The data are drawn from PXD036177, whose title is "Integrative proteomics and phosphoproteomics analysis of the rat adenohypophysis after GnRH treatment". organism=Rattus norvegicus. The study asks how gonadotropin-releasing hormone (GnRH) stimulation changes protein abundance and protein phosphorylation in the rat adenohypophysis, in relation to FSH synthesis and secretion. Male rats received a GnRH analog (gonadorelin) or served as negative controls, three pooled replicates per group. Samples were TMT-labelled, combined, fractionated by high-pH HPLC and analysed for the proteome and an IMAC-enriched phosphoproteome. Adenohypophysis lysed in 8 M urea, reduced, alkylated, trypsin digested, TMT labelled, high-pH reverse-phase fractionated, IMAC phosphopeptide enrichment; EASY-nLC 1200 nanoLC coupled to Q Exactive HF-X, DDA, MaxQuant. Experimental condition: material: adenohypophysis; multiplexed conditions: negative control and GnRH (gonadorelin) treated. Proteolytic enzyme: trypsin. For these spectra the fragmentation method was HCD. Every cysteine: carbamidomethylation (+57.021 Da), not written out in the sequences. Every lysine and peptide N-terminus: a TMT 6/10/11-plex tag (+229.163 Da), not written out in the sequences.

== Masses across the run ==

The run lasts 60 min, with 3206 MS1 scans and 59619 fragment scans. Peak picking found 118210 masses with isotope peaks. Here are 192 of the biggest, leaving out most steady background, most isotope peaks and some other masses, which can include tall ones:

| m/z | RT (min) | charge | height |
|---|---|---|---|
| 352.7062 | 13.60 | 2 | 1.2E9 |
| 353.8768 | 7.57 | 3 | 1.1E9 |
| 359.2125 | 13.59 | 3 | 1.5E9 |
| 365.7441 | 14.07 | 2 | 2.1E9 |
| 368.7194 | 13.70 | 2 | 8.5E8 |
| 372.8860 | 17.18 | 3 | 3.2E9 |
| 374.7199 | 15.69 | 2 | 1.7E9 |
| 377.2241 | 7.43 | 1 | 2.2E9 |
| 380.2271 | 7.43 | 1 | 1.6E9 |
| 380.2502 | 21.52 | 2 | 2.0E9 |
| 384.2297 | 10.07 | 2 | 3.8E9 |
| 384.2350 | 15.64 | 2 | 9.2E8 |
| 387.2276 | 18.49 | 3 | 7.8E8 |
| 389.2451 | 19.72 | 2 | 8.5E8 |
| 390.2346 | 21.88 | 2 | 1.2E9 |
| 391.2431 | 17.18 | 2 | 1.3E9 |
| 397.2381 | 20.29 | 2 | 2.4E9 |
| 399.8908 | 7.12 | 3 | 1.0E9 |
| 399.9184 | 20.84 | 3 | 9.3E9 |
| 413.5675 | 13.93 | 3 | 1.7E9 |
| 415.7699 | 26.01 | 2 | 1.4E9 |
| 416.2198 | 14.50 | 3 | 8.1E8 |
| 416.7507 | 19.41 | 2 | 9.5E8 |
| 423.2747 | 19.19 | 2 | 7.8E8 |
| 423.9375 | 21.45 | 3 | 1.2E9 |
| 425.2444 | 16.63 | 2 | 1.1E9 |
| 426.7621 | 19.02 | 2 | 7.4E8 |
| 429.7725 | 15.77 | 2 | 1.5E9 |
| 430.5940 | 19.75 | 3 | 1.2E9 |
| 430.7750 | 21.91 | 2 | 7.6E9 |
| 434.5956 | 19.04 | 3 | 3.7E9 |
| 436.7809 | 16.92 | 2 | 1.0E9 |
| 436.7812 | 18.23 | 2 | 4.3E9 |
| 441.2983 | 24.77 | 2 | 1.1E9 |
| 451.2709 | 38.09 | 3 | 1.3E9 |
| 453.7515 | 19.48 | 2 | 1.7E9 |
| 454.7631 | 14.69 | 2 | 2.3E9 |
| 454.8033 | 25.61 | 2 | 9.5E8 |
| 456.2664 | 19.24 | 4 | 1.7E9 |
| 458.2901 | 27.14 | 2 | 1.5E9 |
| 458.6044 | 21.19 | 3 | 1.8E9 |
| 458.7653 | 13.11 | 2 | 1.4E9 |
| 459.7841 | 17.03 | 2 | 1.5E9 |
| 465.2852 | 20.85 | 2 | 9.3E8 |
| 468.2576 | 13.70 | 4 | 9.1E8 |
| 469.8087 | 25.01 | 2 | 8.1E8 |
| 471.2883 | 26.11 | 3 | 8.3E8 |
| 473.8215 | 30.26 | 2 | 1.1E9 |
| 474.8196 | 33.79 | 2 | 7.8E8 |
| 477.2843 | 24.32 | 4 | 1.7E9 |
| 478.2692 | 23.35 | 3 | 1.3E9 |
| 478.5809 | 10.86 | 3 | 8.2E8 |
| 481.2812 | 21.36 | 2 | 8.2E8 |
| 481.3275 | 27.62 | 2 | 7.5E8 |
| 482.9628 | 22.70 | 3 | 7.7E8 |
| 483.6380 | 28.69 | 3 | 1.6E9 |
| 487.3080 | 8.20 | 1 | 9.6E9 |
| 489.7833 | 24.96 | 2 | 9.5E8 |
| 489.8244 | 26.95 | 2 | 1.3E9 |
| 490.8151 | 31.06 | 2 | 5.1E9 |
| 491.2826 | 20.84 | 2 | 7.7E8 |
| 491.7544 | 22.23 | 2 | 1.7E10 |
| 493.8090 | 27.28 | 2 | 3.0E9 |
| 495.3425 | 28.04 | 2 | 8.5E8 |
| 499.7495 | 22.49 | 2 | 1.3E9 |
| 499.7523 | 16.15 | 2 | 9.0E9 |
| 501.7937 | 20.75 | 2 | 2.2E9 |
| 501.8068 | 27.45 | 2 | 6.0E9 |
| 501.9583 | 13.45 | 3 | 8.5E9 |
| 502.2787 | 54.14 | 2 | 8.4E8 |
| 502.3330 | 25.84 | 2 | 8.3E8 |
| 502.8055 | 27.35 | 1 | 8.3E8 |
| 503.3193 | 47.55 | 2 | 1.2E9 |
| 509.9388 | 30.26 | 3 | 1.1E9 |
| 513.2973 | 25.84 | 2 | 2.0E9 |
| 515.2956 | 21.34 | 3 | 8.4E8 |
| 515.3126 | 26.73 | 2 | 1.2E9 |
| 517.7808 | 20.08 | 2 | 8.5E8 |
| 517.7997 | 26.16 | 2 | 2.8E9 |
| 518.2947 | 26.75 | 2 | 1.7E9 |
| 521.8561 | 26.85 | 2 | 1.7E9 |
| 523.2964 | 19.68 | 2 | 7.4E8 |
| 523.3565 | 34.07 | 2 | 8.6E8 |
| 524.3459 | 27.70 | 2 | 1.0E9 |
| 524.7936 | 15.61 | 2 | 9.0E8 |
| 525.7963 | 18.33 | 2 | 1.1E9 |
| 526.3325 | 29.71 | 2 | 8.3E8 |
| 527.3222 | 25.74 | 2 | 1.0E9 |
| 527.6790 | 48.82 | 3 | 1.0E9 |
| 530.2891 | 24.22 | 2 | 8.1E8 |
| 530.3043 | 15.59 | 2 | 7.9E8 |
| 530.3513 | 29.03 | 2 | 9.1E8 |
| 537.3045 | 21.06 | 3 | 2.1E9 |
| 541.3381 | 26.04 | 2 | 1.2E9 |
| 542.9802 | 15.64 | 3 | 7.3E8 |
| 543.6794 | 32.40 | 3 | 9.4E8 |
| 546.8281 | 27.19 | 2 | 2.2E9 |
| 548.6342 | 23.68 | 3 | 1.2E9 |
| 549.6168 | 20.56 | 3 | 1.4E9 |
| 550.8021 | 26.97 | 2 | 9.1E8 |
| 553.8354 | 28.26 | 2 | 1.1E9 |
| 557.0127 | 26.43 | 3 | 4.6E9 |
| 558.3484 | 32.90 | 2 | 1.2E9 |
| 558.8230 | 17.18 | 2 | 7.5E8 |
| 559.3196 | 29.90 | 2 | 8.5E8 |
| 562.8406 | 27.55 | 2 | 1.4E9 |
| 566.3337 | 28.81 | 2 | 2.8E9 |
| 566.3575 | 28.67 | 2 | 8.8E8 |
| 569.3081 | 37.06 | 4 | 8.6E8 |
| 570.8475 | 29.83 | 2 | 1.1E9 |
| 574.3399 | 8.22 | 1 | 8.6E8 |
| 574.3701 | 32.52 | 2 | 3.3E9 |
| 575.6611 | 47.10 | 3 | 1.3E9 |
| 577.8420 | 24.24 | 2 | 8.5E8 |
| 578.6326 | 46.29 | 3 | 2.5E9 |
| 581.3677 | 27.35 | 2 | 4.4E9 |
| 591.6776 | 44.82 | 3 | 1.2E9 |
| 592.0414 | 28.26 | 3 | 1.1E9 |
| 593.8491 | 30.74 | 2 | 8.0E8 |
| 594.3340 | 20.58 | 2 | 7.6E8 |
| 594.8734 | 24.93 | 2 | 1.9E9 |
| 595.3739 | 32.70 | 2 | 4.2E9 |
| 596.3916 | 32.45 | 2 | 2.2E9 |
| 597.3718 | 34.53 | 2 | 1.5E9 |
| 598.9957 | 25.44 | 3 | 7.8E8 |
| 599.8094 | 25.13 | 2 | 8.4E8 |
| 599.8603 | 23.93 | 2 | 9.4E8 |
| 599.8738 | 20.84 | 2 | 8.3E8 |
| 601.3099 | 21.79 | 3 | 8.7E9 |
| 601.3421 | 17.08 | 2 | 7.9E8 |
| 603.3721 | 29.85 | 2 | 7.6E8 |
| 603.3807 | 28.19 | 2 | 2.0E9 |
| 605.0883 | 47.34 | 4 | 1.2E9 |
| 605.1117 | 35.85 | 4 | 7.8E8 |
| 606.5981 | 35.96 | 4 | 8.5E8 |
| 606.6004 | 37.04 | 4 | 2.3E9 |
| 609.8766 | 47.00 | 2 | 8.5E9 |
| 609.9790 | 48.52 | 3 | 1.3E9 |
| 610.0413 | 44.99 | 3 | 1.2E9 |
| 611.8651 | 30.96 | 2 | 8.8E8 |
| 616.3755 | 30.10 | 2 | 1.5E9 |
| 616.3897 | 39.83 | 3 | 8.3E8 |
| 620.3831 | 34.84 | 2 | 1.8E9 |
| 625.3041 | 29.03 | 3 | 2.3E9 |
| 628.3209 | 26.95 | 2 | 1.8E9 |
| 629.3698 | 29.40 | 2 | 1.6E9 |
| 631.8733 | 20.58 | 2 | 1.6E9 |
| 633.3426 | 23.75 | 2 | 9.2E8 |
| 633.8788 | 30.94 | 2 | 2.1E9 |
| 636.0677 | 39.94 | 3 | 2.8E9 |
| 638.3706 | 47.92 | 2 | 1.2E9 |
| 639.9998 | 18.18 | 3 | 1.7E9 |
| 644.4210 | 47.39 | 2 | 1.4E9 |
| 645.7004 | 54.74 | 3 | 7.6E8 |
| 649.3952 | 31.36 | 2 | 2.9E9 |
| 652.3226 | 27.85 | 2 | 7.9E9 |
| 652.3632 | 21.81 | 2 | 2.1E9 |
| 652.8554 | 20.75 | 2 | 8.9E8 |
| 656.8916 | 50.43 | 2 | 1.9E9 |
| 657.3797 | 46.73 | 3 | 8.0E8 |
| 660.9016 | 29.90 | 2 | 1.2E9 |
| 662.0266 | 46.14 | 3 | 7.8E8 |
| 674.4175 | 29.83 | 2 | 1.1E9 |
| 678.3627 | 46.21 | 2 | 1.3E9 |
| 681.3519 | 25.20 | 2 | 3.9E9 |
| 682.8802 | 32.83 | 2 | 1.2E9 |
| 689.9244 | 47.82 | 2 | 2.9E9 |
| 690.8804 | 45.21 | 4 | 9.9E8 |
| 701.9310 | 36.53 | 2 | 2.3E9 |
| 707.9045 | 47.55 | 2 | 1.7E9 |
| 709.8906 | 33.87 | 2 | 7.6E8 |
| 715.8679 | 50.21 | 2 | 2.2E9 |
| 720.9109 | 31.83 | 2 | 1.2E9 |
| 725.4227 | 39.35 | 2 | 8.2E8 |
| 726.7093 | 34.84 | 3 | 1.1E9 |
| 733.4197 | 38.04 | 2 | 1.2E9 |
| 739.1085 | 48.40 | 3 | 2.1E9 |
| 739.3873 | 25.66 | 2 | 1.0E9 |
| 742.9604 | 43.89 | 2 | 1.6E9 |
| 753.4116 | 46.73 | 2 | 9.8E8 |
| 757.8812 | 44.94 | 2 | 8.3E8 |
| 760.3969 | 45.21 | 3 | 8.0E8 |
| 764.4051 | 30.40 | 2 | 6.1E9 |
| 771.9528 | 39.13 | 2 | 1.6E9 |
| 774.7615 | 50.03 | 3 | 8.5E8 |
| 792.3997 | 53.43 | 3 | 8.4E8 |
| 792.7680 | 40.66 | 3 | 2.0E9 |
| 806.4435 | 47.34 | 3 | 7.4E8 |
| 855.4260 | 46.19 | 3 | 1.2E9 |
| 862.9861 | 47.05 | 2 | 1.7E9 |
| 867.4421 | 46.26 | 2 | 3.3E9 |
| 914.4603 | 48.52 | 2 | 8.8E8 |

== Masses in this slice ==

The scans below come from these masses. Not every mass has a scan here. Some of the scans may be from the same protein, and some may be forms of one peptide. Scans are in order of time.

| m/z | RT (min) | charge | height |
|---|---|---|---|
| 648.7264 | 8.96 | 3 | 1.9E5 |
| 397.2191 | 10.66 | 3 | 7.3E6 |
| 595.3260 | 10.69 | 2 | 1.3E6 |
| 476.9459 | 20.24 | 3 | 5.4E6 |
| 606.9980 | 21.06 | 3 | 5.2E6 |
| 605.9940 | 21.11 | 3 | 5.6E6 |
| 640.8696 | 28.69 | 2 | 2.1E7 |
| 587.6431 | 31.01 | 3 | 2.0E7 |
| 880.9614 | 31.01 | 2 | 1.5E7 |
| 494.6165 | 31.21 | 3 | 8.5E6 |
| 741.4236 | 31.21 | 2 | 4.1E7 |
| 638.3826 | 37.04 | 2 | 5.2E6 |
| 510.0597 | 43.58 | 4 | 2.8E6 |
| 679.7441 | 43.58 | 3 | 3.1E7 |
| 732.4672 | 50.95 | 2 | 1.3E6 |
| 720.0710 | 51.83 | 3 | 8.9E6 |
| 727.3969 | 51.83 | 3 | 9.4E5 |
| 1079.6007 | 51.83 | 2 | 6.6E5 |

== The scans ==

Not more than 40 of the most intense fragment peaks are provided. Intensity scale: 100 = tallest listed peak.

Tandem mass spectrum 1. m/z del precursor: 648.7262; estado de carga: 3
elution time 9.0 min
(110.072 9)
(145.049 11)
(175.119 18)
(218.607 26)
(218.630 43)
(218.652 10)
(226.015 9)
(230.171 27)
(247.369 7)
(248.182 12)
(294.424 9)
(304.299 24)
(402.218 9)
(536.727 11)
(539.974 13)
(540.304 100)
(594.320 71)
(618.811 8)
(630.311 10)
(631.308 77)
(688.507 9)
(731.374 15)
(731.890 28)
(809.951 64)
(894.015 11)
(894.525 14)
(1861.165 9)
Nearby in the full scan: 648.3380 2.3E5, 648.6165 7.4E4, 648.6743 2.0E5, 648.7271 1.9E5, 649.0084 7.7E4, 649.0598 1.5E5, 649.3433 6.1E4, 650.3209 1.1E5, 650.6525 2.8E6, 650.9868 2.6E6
Labelled peaks: none made
Shortlist: unknown

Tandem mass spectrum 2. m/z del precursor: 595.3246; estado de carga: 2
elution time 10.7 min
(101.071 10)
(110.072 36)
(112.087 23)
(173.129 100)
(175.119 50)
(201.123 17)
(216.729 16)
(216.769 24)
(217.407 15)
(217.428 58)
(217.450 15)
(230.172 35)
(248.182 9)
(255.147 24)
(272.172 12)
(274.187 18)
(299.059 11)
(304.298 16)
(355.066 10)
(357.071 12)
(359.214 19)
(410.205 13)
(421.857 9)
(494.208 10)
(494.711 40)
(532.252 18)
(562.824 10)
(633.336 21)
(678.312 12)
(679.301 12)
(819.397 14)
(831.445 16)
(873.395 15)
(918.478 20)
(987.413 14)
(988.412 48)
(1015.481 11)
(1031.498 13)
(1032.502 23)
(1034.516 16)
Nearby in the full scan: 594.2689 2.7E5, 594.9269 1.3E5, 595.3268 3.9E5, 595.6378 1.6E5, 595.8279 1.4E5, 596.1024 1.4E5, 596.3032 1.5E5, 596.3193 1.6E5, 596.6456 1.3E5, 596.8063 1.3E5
Labelled peaks: 175.12 y1; 272.17 y2; 831.45 y6; 359.21 b1; 633.34 b3; 819.40 b4; 410.21 b4^2; 918.48 b5; 255.15 y2-17; 110.07 imm H; 112.09 imm R-17; 230.17 intact tag
Shortlist:
* EHHWVPR, 0.95
Protein: Eukaryotic translation initiation factor 4 gamma 2 (Eif4g2, A0ABZ3NNC4)

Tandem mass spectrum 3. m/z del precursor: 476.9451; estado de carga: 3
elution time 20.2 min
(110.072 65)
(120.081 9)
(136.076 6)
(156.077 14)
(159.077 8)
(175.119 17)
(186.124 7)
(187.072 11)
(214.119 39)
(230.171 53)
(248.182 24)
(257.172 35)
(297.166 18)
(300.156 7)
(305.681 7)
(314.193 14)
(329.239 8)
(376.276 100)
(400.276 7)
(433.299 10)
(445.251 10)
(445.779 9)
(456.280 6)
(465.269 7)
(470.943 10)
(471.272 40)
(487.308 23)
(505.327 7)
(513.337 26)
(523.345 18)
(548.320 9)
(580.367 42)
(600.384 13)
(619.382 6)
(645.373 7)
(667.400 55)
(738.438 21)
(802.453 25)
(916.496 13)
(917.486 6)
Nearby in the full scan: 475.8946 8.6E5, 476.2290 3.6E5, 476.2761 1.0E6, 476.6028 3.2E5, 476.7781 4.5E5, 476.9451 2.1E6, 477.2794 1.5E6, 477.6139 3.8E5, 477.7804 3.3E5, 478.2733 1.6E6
Labelled peaks: 376.28 y1; 513.34 y2; 257.17 y2^2; 314.19 y3^2; 329.24 b1; 400.28 b2; 487.31 b3; 802.45 b6; 916.50 b7; 305.68 y3-17^2; 470.94 prec-18^3; 471.27 prec-17^3; 159.08 internal AS; 110.07 imm H; 230.17 intact tag
Shortlist:
* VASLSDNHK, 0.99
Protein: m-AAA protease-interacting protein 1, mitochondrial (Maip1, Q6AY04)

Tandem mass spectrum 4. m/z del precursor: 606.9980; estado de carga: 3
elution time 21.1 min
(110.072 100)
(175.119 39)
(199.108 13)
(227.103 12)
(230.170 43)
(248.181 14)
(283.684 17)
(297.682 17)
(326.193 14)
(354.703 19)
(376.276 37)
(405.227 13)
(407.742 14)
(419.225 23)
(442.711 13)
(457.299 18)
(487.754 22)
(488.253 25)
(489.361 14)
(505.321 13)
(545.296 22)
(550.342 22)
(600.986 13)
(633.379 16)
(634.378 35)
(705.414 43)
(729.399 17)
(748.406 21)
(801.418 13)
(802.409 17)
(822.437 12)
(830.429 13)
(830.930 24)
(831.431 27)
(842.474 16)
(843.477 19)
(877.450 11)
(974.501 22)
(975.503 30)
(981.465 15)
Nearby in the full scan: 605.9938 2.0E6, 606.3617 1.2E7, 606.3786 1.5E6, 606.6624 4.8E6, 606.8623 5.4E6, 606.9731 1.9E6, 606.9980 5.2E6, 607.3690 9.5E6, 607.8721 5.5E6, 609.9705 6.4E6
Labelled peaks: 376.28 y1; 505.32 y2; 633.38 y3; 748.41 y4; 877.45 y5; 974.50 y6; 487.75 y6^2; 634.38 b3; 705.41 b4; 842.47 b5; 110.07 imm H; 230.17 intact tag; 488.25 y6^2+i; 843.48 b5+i; 975.50 y6+i
Shortlist:
* YLQAHPEDQEK via the M+3 peak, 0.99
Protein: Dedicator of cytokinesis 5 (Dock5, A0A8I5ZK89)

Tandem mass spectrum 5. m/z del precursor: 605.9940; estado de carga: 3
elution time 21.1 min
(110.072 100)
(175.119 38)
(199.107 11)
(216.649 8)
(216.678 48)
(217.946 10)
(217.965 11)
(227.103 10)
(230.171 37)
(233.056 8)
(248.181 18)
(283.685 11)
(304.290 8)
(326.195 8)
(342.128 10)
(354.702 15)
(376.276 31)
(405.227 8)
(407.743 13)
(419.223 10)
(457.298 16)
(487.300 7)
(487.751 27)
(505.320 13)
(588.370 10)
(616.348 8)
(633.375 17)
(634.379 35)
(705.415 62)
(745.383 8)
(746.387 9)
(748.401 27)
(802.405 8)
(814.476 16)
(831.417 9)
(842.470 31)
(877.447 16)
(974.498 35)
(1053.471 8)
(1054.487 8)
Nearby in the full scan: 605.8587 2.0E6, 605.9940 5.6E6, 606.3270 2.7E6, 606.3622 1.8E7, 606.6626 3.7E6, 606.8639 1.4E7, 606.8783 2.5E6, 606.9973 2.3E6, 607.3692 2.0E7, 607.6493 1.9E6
Labelled peaks: 376.28 y1; 505.32 y2; 633.38 y3; 748.40 y4; 877.45 y5; 974.50 y6; 487.75 y6^2; 634.38 b3; 705.42 b4; 842.47 b5; 487.30 y2-18; 616.35 y3-17; 814.48 a5; 199.11 internal PE-28; 227.10 internal PE; 342.13 internal PED; 110.07 imm H; 230.17 intact tag
Shortlist:
* YLQAHPEDQEK, 0.99
Protein: Dedicator of cytokinesis 5 (Dock5, A0A8I5ZK89)

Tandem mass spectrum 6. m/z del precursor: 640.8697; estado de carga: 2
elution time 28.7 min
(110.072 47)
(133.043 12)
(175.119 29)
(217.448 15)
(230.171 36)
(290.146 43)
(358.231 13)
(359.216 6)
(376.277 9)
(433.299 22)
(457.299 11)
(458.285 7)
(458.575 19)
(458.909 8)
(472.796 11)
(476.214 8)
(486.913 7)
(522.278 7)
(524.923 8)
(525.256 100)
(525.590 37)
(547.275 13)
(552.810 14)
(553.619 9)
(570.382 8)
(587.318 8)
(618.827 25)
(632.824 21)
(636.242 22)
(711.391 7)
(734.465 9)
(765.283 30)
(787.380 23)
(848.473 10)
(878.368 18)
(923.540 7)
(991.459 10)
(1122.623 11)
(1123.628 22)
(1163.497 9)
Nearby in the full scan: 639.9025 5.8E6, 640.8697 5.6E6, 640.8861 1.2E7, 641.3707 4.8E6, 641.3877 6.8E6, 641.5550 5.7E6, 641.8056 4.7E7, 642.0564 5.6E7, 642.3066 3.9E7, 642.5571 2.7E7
Labelled peaks: 376.28 y1; 734.47 y5; 547.28 b3; 359.22 y5-17^2; 230.17 intact tag
Shortlist:
* MADSLASK, 0.90
Protein: BET1-like protein (Bet1l, O35152)
Looks chimeric with: QVLYDGK, charge 2, m/z 640.89; its peaks: 433.30 y2; 457.30 b2; 570.38 b3; 711.39 y4; 848.47 b5; 923.54 y6

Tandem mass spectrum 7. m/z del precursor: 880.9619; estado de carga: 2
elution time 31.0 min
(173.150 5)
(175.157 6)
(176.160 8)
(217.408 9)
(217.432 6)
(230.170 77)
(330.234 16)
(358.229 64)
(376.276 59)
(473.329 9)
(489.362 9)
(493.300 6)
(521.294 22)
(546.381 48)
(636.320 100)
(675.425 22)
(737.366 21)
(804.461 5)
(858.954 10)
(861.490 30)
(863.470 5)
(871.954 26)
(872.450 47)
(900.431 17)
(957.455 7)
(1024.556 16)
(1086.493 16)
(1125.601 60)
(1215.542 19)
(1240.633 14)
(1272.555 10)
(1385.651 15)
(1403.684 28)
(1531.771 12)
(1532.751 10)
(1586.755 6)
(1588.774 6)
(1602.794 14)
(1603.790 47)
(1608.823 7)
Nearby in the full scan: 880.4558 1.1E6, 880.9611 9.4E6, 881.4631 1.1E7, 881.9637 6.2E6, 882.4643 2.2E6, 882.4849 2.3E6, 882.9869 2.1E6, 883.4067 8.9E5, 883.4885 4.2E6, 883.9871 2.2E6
Labelled peaks: 376.28 y1; 489.36 y2; 546.38 y3; 675.43 y4; 804.46 y5; 861.49 y6; 1024.56 y7; 1125.60 y8; 1240.63 y9; 1403.68 y10; 358.23 b1; 521.29 b2; 636.32 b3; 737.37 b4; 900.43 b5; 957.46 b6; 1086.49 b7; 1215.54 b8; 1272.56 b9; 1385.65 b10; 330.23 a1; 493.30 a2; 871.95 prec-18^2; 872.45 prec-17^2; 230.17 intact tag
Shortlist:
* QYDTYGEEGLK, 0.99
Protein: DnaJ homolog subfamily B member 11 (Dnajb11, Q6TUG0)

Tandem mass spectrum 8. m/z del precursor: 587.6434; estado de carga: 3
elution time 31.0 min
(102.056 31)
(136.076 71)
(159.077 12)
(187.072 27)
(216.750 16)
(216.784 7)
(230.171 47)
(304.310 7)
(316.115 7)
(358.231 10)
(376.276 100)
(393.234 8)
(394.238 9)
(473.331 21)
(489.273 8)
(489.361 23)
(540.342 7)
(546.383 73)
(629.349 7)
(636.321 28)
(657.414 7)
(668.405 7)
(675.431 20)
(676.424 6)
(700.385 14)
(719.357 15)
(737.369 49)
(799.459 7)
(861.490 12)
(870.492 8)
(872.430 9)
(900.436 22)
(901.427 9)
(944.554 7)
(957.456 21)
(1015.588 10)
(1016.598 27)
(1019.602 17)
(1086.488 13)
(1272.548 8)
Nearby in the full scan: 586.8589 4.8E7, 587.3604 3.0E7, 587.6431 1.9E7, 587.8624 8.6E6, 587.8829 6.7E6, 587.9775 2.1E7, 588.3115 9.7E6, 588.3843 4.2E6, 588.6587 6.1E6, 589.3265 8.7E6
Same neutral mass as scan 7, at another charge and at about the same time. Shared peaks include that scan's b6, b7, b9, y1, y2, y3, y4 and y6.
Labelled peaks: 376.28 y1; 489.36 y2; 546.38 y3; 675.43 y4; 861.49 y6; 358.23 b1; 636.32 b3; 737.37 b4; 900.44 b5; 957.46 b6; 1086.49 b7; 1272.55 b9; 657.41 y4-18; 719.36 b4-18; 159.08 internal GE-28; 187.07 internal GE; 316.12 internal GEE; 102.06 imm E; 136.08 imm Y; 230.17 intact tag
Shortlist:
* QYDTYGEEGLK, 0.99
Protein: DnaJ homolog subfamily B member 11 (Dnajb11, Q6TUG0)

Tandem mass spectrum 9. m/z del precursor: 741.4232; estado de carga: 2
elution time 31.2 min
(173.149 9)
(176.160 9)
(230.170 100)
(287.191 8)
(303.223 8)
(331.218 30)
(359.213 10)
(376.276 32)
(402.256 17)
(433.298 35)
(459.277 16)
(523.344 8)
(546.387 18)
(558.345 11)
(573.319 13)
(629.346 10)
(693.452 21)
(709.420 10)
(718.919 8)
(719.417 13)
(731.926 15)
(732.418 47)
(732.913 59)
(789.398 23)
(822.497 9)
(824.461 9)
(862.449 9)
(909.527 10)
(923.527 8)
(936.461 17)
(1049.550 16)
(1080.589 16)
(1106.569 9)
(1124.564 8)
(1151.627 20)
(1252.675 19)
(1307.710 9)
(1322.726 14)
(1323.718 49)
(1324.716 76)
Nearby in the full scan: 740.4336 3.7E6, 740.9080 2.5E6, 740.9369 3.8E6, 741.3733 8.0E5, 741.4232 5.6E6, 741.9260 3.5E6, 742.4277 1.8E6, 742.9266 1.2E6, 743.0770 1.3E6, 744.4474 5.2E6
Labelled peaks: 376.28 y1; 433.30 y2; 546.39 y3; 693.45 y4; 822.50 y5; 909.53 y6; 1080.59 y8; 1151.63 y9; 331.22 b1; 402.26 b2; 459.28 b3; 573.32 b4; 789.40 b6; 936.46 b7; 1049.55 b8; 1106.57 b9; 303.22 a1; 732.42 prec-18^2; 732.91 prec-17^2; 230.17 intact tag
Shortlist:
* TAGNSEFLGK, 0.99
Protein: Eukaryotic translation initiation factor 4 gamma 2 (Eif4g2, A0ABZ3NNC4)

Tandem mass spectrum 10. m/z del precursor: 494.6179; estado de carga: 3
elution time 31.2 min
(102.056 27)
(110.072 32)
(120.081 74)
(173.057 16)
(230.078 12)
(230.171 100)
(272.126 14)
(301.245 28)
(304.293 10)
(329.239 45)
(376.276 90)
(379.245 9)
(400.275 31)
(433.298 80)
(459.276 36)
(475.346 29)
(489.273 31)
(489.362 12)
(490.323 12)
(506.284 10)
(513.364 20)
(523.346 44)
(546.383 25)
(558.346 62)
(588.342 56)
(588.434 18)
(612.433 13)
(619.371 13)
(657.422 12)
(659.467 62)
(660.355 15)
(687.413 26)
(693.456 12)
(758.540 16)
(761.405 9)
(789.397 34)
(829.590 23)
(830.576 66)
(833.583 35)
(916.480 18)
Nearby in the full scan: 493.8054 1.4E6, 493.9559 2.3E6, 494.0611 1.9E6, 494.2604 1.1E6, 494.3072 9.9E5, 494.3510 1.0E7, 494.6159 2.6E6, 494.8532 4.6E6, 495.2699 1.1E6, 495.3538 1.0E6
Same neutral mass as scan 9, in a different charge state and at about the same time. Shared peaks include scan 9's b3, b6, y1, y2, y3 and y4.
Labelled peaks: 376.28 y1; 433.30 y2; 546.38 y3; 693.46 y4; 459.28 b3; 660.36 b5; 789.40 b6; 761.41 a6; 102.06 imm E; 120.08 imm F; 230.17 intact tag
Shortlist:
* TAGNSEFLGK, 0.99
Protein: Eukaryotic translation initiation factor 4 gamma 2 (Eif4g2, A0ABZ3NNC4)

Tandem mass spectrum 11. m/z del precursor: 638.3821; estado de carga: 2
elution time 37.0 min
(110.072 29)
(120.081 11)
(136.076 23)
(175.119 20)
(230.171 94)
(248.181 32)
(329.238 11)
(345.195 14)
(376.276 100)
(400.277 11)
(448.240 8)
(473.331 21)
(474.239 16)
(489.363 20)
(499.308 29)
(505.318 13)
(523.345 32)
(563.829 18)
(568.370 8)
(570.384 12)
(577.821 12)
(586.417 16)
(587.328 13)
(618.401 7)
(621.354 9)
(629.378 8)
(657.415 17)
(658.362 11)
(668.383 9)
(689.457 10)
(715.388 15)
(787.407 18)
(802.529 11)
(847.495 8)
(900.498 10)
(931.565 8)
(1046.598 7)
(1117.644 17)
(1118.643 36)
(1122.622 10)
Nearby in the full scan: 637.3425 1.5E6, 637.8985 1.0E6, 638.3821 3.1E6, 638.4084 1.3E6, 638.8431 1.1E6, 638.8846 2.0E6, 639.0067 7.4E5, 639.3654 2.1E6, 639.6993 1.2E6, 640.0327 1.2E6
Labelled peaks: 376.28 y1; 489.36 y2; 618.40 y3; 802.53 y5; 931.57 y6; 345.20 b1; 474.24 b2; 587.33 b3; 658.36 b4; 787.41 b5; 900.50 b6; 629.38 prec-18^2; 230.17 intact tag
Shortlist:
* DELAELK, 0.99
Protein: Dedicator of cytokinesis 5 (Dock5, A0A8I5ZK89)

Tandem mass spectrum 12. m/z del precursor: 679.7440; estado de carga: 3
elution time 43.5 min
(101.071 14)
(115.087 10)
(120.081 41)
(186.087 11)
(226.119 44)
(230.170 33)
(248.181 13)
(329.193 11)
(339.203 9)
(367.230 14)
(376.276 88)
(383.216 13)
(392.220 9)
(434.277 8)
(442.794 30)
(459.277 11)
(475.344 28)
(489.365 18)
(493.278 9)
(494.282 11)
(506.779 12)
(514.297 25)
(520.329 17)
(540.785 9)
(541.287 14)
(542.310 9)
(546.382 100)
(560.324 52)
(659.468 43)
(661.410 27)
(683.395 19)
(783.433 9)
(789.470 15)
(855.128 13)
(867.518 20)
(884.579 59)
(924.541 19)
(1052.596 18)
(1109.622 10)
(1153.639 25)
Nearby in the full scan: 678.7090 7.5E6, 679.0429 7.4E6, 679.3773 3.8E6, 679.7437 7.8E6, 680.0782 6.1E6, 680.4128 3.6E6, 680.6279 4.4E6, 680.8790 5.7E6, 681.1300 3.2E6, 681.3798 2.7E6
Labelled peaks: 376.28 y1; 489.37 y2; 546.38 y3; 659.47 y4; 884.58 y6; 442.79 y6^2; 459.28 b2; 560.32 b3; 867.52 b6; 924.54 b7; 1052.60 b8; 1153.64 b9; 434.28 y6-17^2; 542.31 b3-18; 186.09 internal GQ; 226.12 internal PQ; 339.20 internal PQL; 493.28 internal PPLGQ; 101.07 imm Q; 230.17 intact tag
Shortlist:
* TQTPPLGQTPQLGLK, 0.99
Protein: Eukaryotic translation initiation factor 4 gamma 2 (Eif4g2, A0ABZ3NNC4)

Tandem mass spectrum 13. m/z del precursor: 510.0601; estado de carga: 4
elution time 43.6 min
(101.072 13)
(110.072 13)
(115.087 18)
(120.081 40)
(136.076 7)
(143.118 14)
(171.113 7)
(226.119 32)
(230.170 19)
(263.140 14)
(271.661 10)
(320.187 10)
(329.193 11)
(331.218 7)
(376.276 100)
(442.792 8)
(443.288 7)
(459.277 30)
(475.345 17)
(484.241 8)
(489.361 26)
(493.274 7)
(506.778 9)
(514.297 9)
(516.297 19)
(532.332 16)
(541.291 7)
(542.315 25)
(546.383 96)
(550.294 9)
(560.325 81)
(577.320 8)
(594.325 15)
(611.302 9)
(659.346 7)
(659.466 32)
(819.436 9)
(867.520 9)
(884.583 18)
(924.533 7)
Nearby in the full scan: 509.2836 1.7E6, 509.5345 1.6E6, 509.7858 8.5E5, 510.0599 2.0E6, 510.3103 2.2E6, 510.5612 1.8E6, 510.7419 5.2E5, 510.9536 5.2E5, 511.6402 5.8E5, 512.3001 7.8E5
Same neutral mass as scan 12, at another charge and at about the same time. Shared peaks include scan 12's b6, b7, y1, y2, y3, y4, y6 and y6^2.
Labelled peaks: 376.28 y1; 489.36 y2; 546.38 y3; 659.47 y4; 884.58 y6; 442.79 y6^2; 331.22 b1; 459.28 b2; 560.33 b3; 867.52 b6; 924.53 b7; 542.32 b3-18; 532.33 a3; 143.12 internal LG-28; 171.11 internal LG; 226.12 internal PQ; 493.27 internal PPLGQ; 594.33 internal PPLGQT; 101.07 imm Q; 230.17 intact tag
Shortlist:
* TQTPPLGQTPQLGLK, 0.99
Protein: Eukaryotic translation initiation factor 4 gamma 2 (Eif4g2, A0ABZ3NNC4)

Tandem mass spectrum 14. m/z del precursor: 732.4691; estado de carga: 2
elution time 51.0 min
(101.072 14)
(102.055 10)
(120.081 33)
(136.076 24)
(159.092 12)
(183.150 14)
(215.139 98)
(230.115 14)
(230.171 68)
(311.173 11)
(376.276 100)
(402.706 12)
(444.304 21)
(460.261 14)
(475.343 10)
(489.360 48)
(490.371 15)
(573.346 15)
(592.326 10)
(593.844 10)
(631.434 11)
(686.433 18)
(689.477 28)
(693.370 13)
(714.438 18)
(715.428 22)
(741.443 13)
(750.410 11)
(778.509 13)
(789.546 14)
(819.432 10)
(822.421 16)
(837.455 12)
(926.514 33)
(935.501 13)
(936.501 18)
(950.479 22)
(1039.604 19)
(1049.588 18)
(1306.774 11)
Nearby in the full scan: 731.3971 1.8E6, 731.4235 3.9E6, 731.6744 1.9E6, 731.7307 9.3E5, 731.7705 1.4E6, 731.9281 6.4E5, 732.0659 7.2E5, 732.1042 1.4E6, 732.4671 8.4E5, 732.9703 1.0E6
Labelled peaks: 376.28 y1; 489.36 y2; 631.43 y4; 778.51 y5; 460.26 b2; 573.35 b3; 686.43 b4; 102.06 imm E; 120.08 imm F; 230.17 intact tag
Shortlist:
* TELLFAALK, 0.99
Protein: Dedicator of cytokinesis 5 (Dock5, A0A8I5ZK89)

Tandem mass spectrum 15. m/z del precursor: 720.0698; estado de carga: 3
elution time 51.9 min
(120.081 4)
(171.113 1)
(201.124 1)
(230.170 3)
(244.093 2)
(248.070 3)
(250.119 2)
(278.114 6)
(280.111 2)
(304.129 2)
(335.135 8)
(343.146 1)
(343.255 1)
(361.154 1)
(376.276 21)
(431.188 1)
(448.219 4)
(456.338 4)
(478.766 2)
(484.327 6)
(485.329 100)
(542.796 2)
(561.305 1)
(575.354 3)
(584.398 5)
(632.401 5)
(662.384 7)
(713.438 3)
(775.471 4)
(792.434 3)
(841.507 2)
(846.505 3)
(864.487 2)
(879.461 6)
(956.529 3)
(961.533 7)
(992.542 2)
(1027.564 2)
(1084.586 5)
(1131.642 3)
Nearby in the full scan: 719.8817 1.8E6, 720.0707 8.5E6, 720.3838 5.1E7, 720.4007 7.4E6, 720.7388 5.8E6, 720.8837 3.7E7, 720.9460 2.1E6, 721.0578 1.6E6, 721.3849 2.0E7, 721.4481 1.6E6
Labelled peaks: 575.35 y5; 662.38 y6; 775.47 y7; 846.51 y8; 961.53 y9; 1131.64 y11; 343.26 b1; 456.34 b2; 584.40 b3; 713.44 b4; 841.51 b5; 956.53 b6; 1027.56 b7; 1084.59 b8; 244.09 internal DAG; 230.17 intact tag
Shortlist:
* IIQEQDAGLDALSSIISR, 0.99
Protein: Syntaxin-8 (Stx8, Q9Z2Q7)

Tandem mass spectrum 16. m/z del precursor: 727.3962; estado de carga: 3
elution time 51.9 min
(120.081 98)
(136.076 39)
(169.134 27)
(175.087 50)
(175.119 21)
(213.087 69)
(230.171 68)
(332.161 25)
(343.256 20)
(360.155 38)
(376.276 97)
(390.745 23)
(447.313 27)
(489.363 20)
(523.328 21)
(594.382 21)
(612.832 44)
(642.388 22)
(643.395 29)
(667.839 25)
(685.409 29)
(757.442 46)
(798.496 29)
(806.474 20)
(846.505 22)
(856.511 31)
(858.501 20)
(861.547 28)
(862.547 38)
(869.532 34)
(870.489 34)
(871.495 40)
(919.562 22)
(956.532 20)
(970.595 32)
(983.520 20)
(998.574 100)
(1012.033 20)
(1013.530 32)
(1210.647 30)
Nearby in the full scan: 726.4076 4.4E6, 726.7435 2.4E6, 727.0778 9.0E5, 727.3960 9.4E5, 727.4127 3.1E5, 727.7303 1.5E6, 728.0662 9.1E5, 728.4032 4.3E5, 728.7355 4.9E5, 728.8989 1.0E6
Labelled peaks: 175.12 y1; 846.51 y8; 983.52 y9; 612.83 y12^2; 343.26 b1; 956.53 b6; 230.17 intact tag
Shortlist:
* IIQEQDAGLDALSSIISR, carrying a sodium ion in place of a proton (+21.982 Da) at an undetermined site, 0.40
* LREMHEAQLGRAGAAANR, 0.20
* anything else, 0.40
Protein: Syntaxin-8 (Stx8, Q9Z2Q7), if the peptide is right

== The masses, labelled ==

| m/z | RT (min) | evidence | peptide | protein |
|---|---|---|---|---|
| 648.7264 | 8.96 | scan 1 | unlabelled | - |
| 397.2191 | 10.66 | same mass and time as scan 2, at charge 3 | EHHWVPR | Eif4g2 |
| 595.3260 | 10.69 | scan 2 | EHHWVPR | Eif4g2 |
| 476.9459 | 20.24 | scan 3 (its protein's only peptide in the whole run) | VASLSDNHK | Maip1 (rests on one peptide) |
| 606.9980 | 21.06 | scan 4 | YLQAHPEDQEK via the M+3 peak | Dock5 |
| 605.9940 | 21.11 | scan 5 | YLQAHPEDQEK | Dock5 |
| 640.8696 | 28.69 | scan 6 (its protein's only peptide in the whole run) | MADSLASK | Bet1l (rests on one peptide) |
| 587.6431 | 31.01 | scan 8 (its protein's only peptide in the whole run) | QYDTYGEEGLK | Dnajb11 (rests on one peptide) |
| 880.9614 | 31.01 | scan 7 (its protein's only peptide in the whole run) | QYDTYGEEGLK | Dnajb11 (rests on one peptide) |
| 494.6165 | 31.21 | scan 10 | TAGNSEFLGK | Eif4g2 |
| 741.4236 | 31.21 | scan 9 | TAGNSEFLGK | Eif4g2 |
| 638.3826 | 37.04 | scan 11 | DELAELK | Dock5 |
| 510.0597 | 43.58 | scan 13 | TQTPPLGQTPQLGLK | Eif4g2 |
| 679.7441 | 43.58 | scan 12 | TQTPPLGQTPQLGLK | Eif4g2 |
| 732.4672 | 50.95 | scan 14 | TELLFAALK | Dock5 |
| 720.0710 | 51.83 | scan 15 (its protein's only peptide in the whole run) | IIQEQDAGLDALSSIISR | Stx8 (rests on one peptide) |
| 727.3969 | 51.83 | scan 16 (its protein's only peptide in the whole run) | IIQEQDAGLDALSSIISR with a sodium ion in place of a proton (+21.982 Da); the site is not settled (only a guess) | Stx8, if the peptide is right (rests on one peptide) |
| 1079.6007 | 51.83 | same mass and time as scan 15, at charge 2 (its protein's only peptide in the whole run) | IIQEQDAGLDALSSIISR | Stx8 (rests on one peptide) |

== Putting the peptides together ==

- Scans 2, 9, 10, 12 and 13: 3 peptides of Eukaryotic translation initiation factor 4 gamma 2 (Eif4g2, A0ABZ3NNC4). These scans cover residues 32-41, 306-312 and 505-519 of its 906 residues.
- Scans 4, 5, 11 and 14: 3 peptides of Dedicator of cytokinesis 5 (Dock5, A0A8I5ZK89). These scans cover residues 139-145, 750-758 and 1575-1585 of its 1868 residues.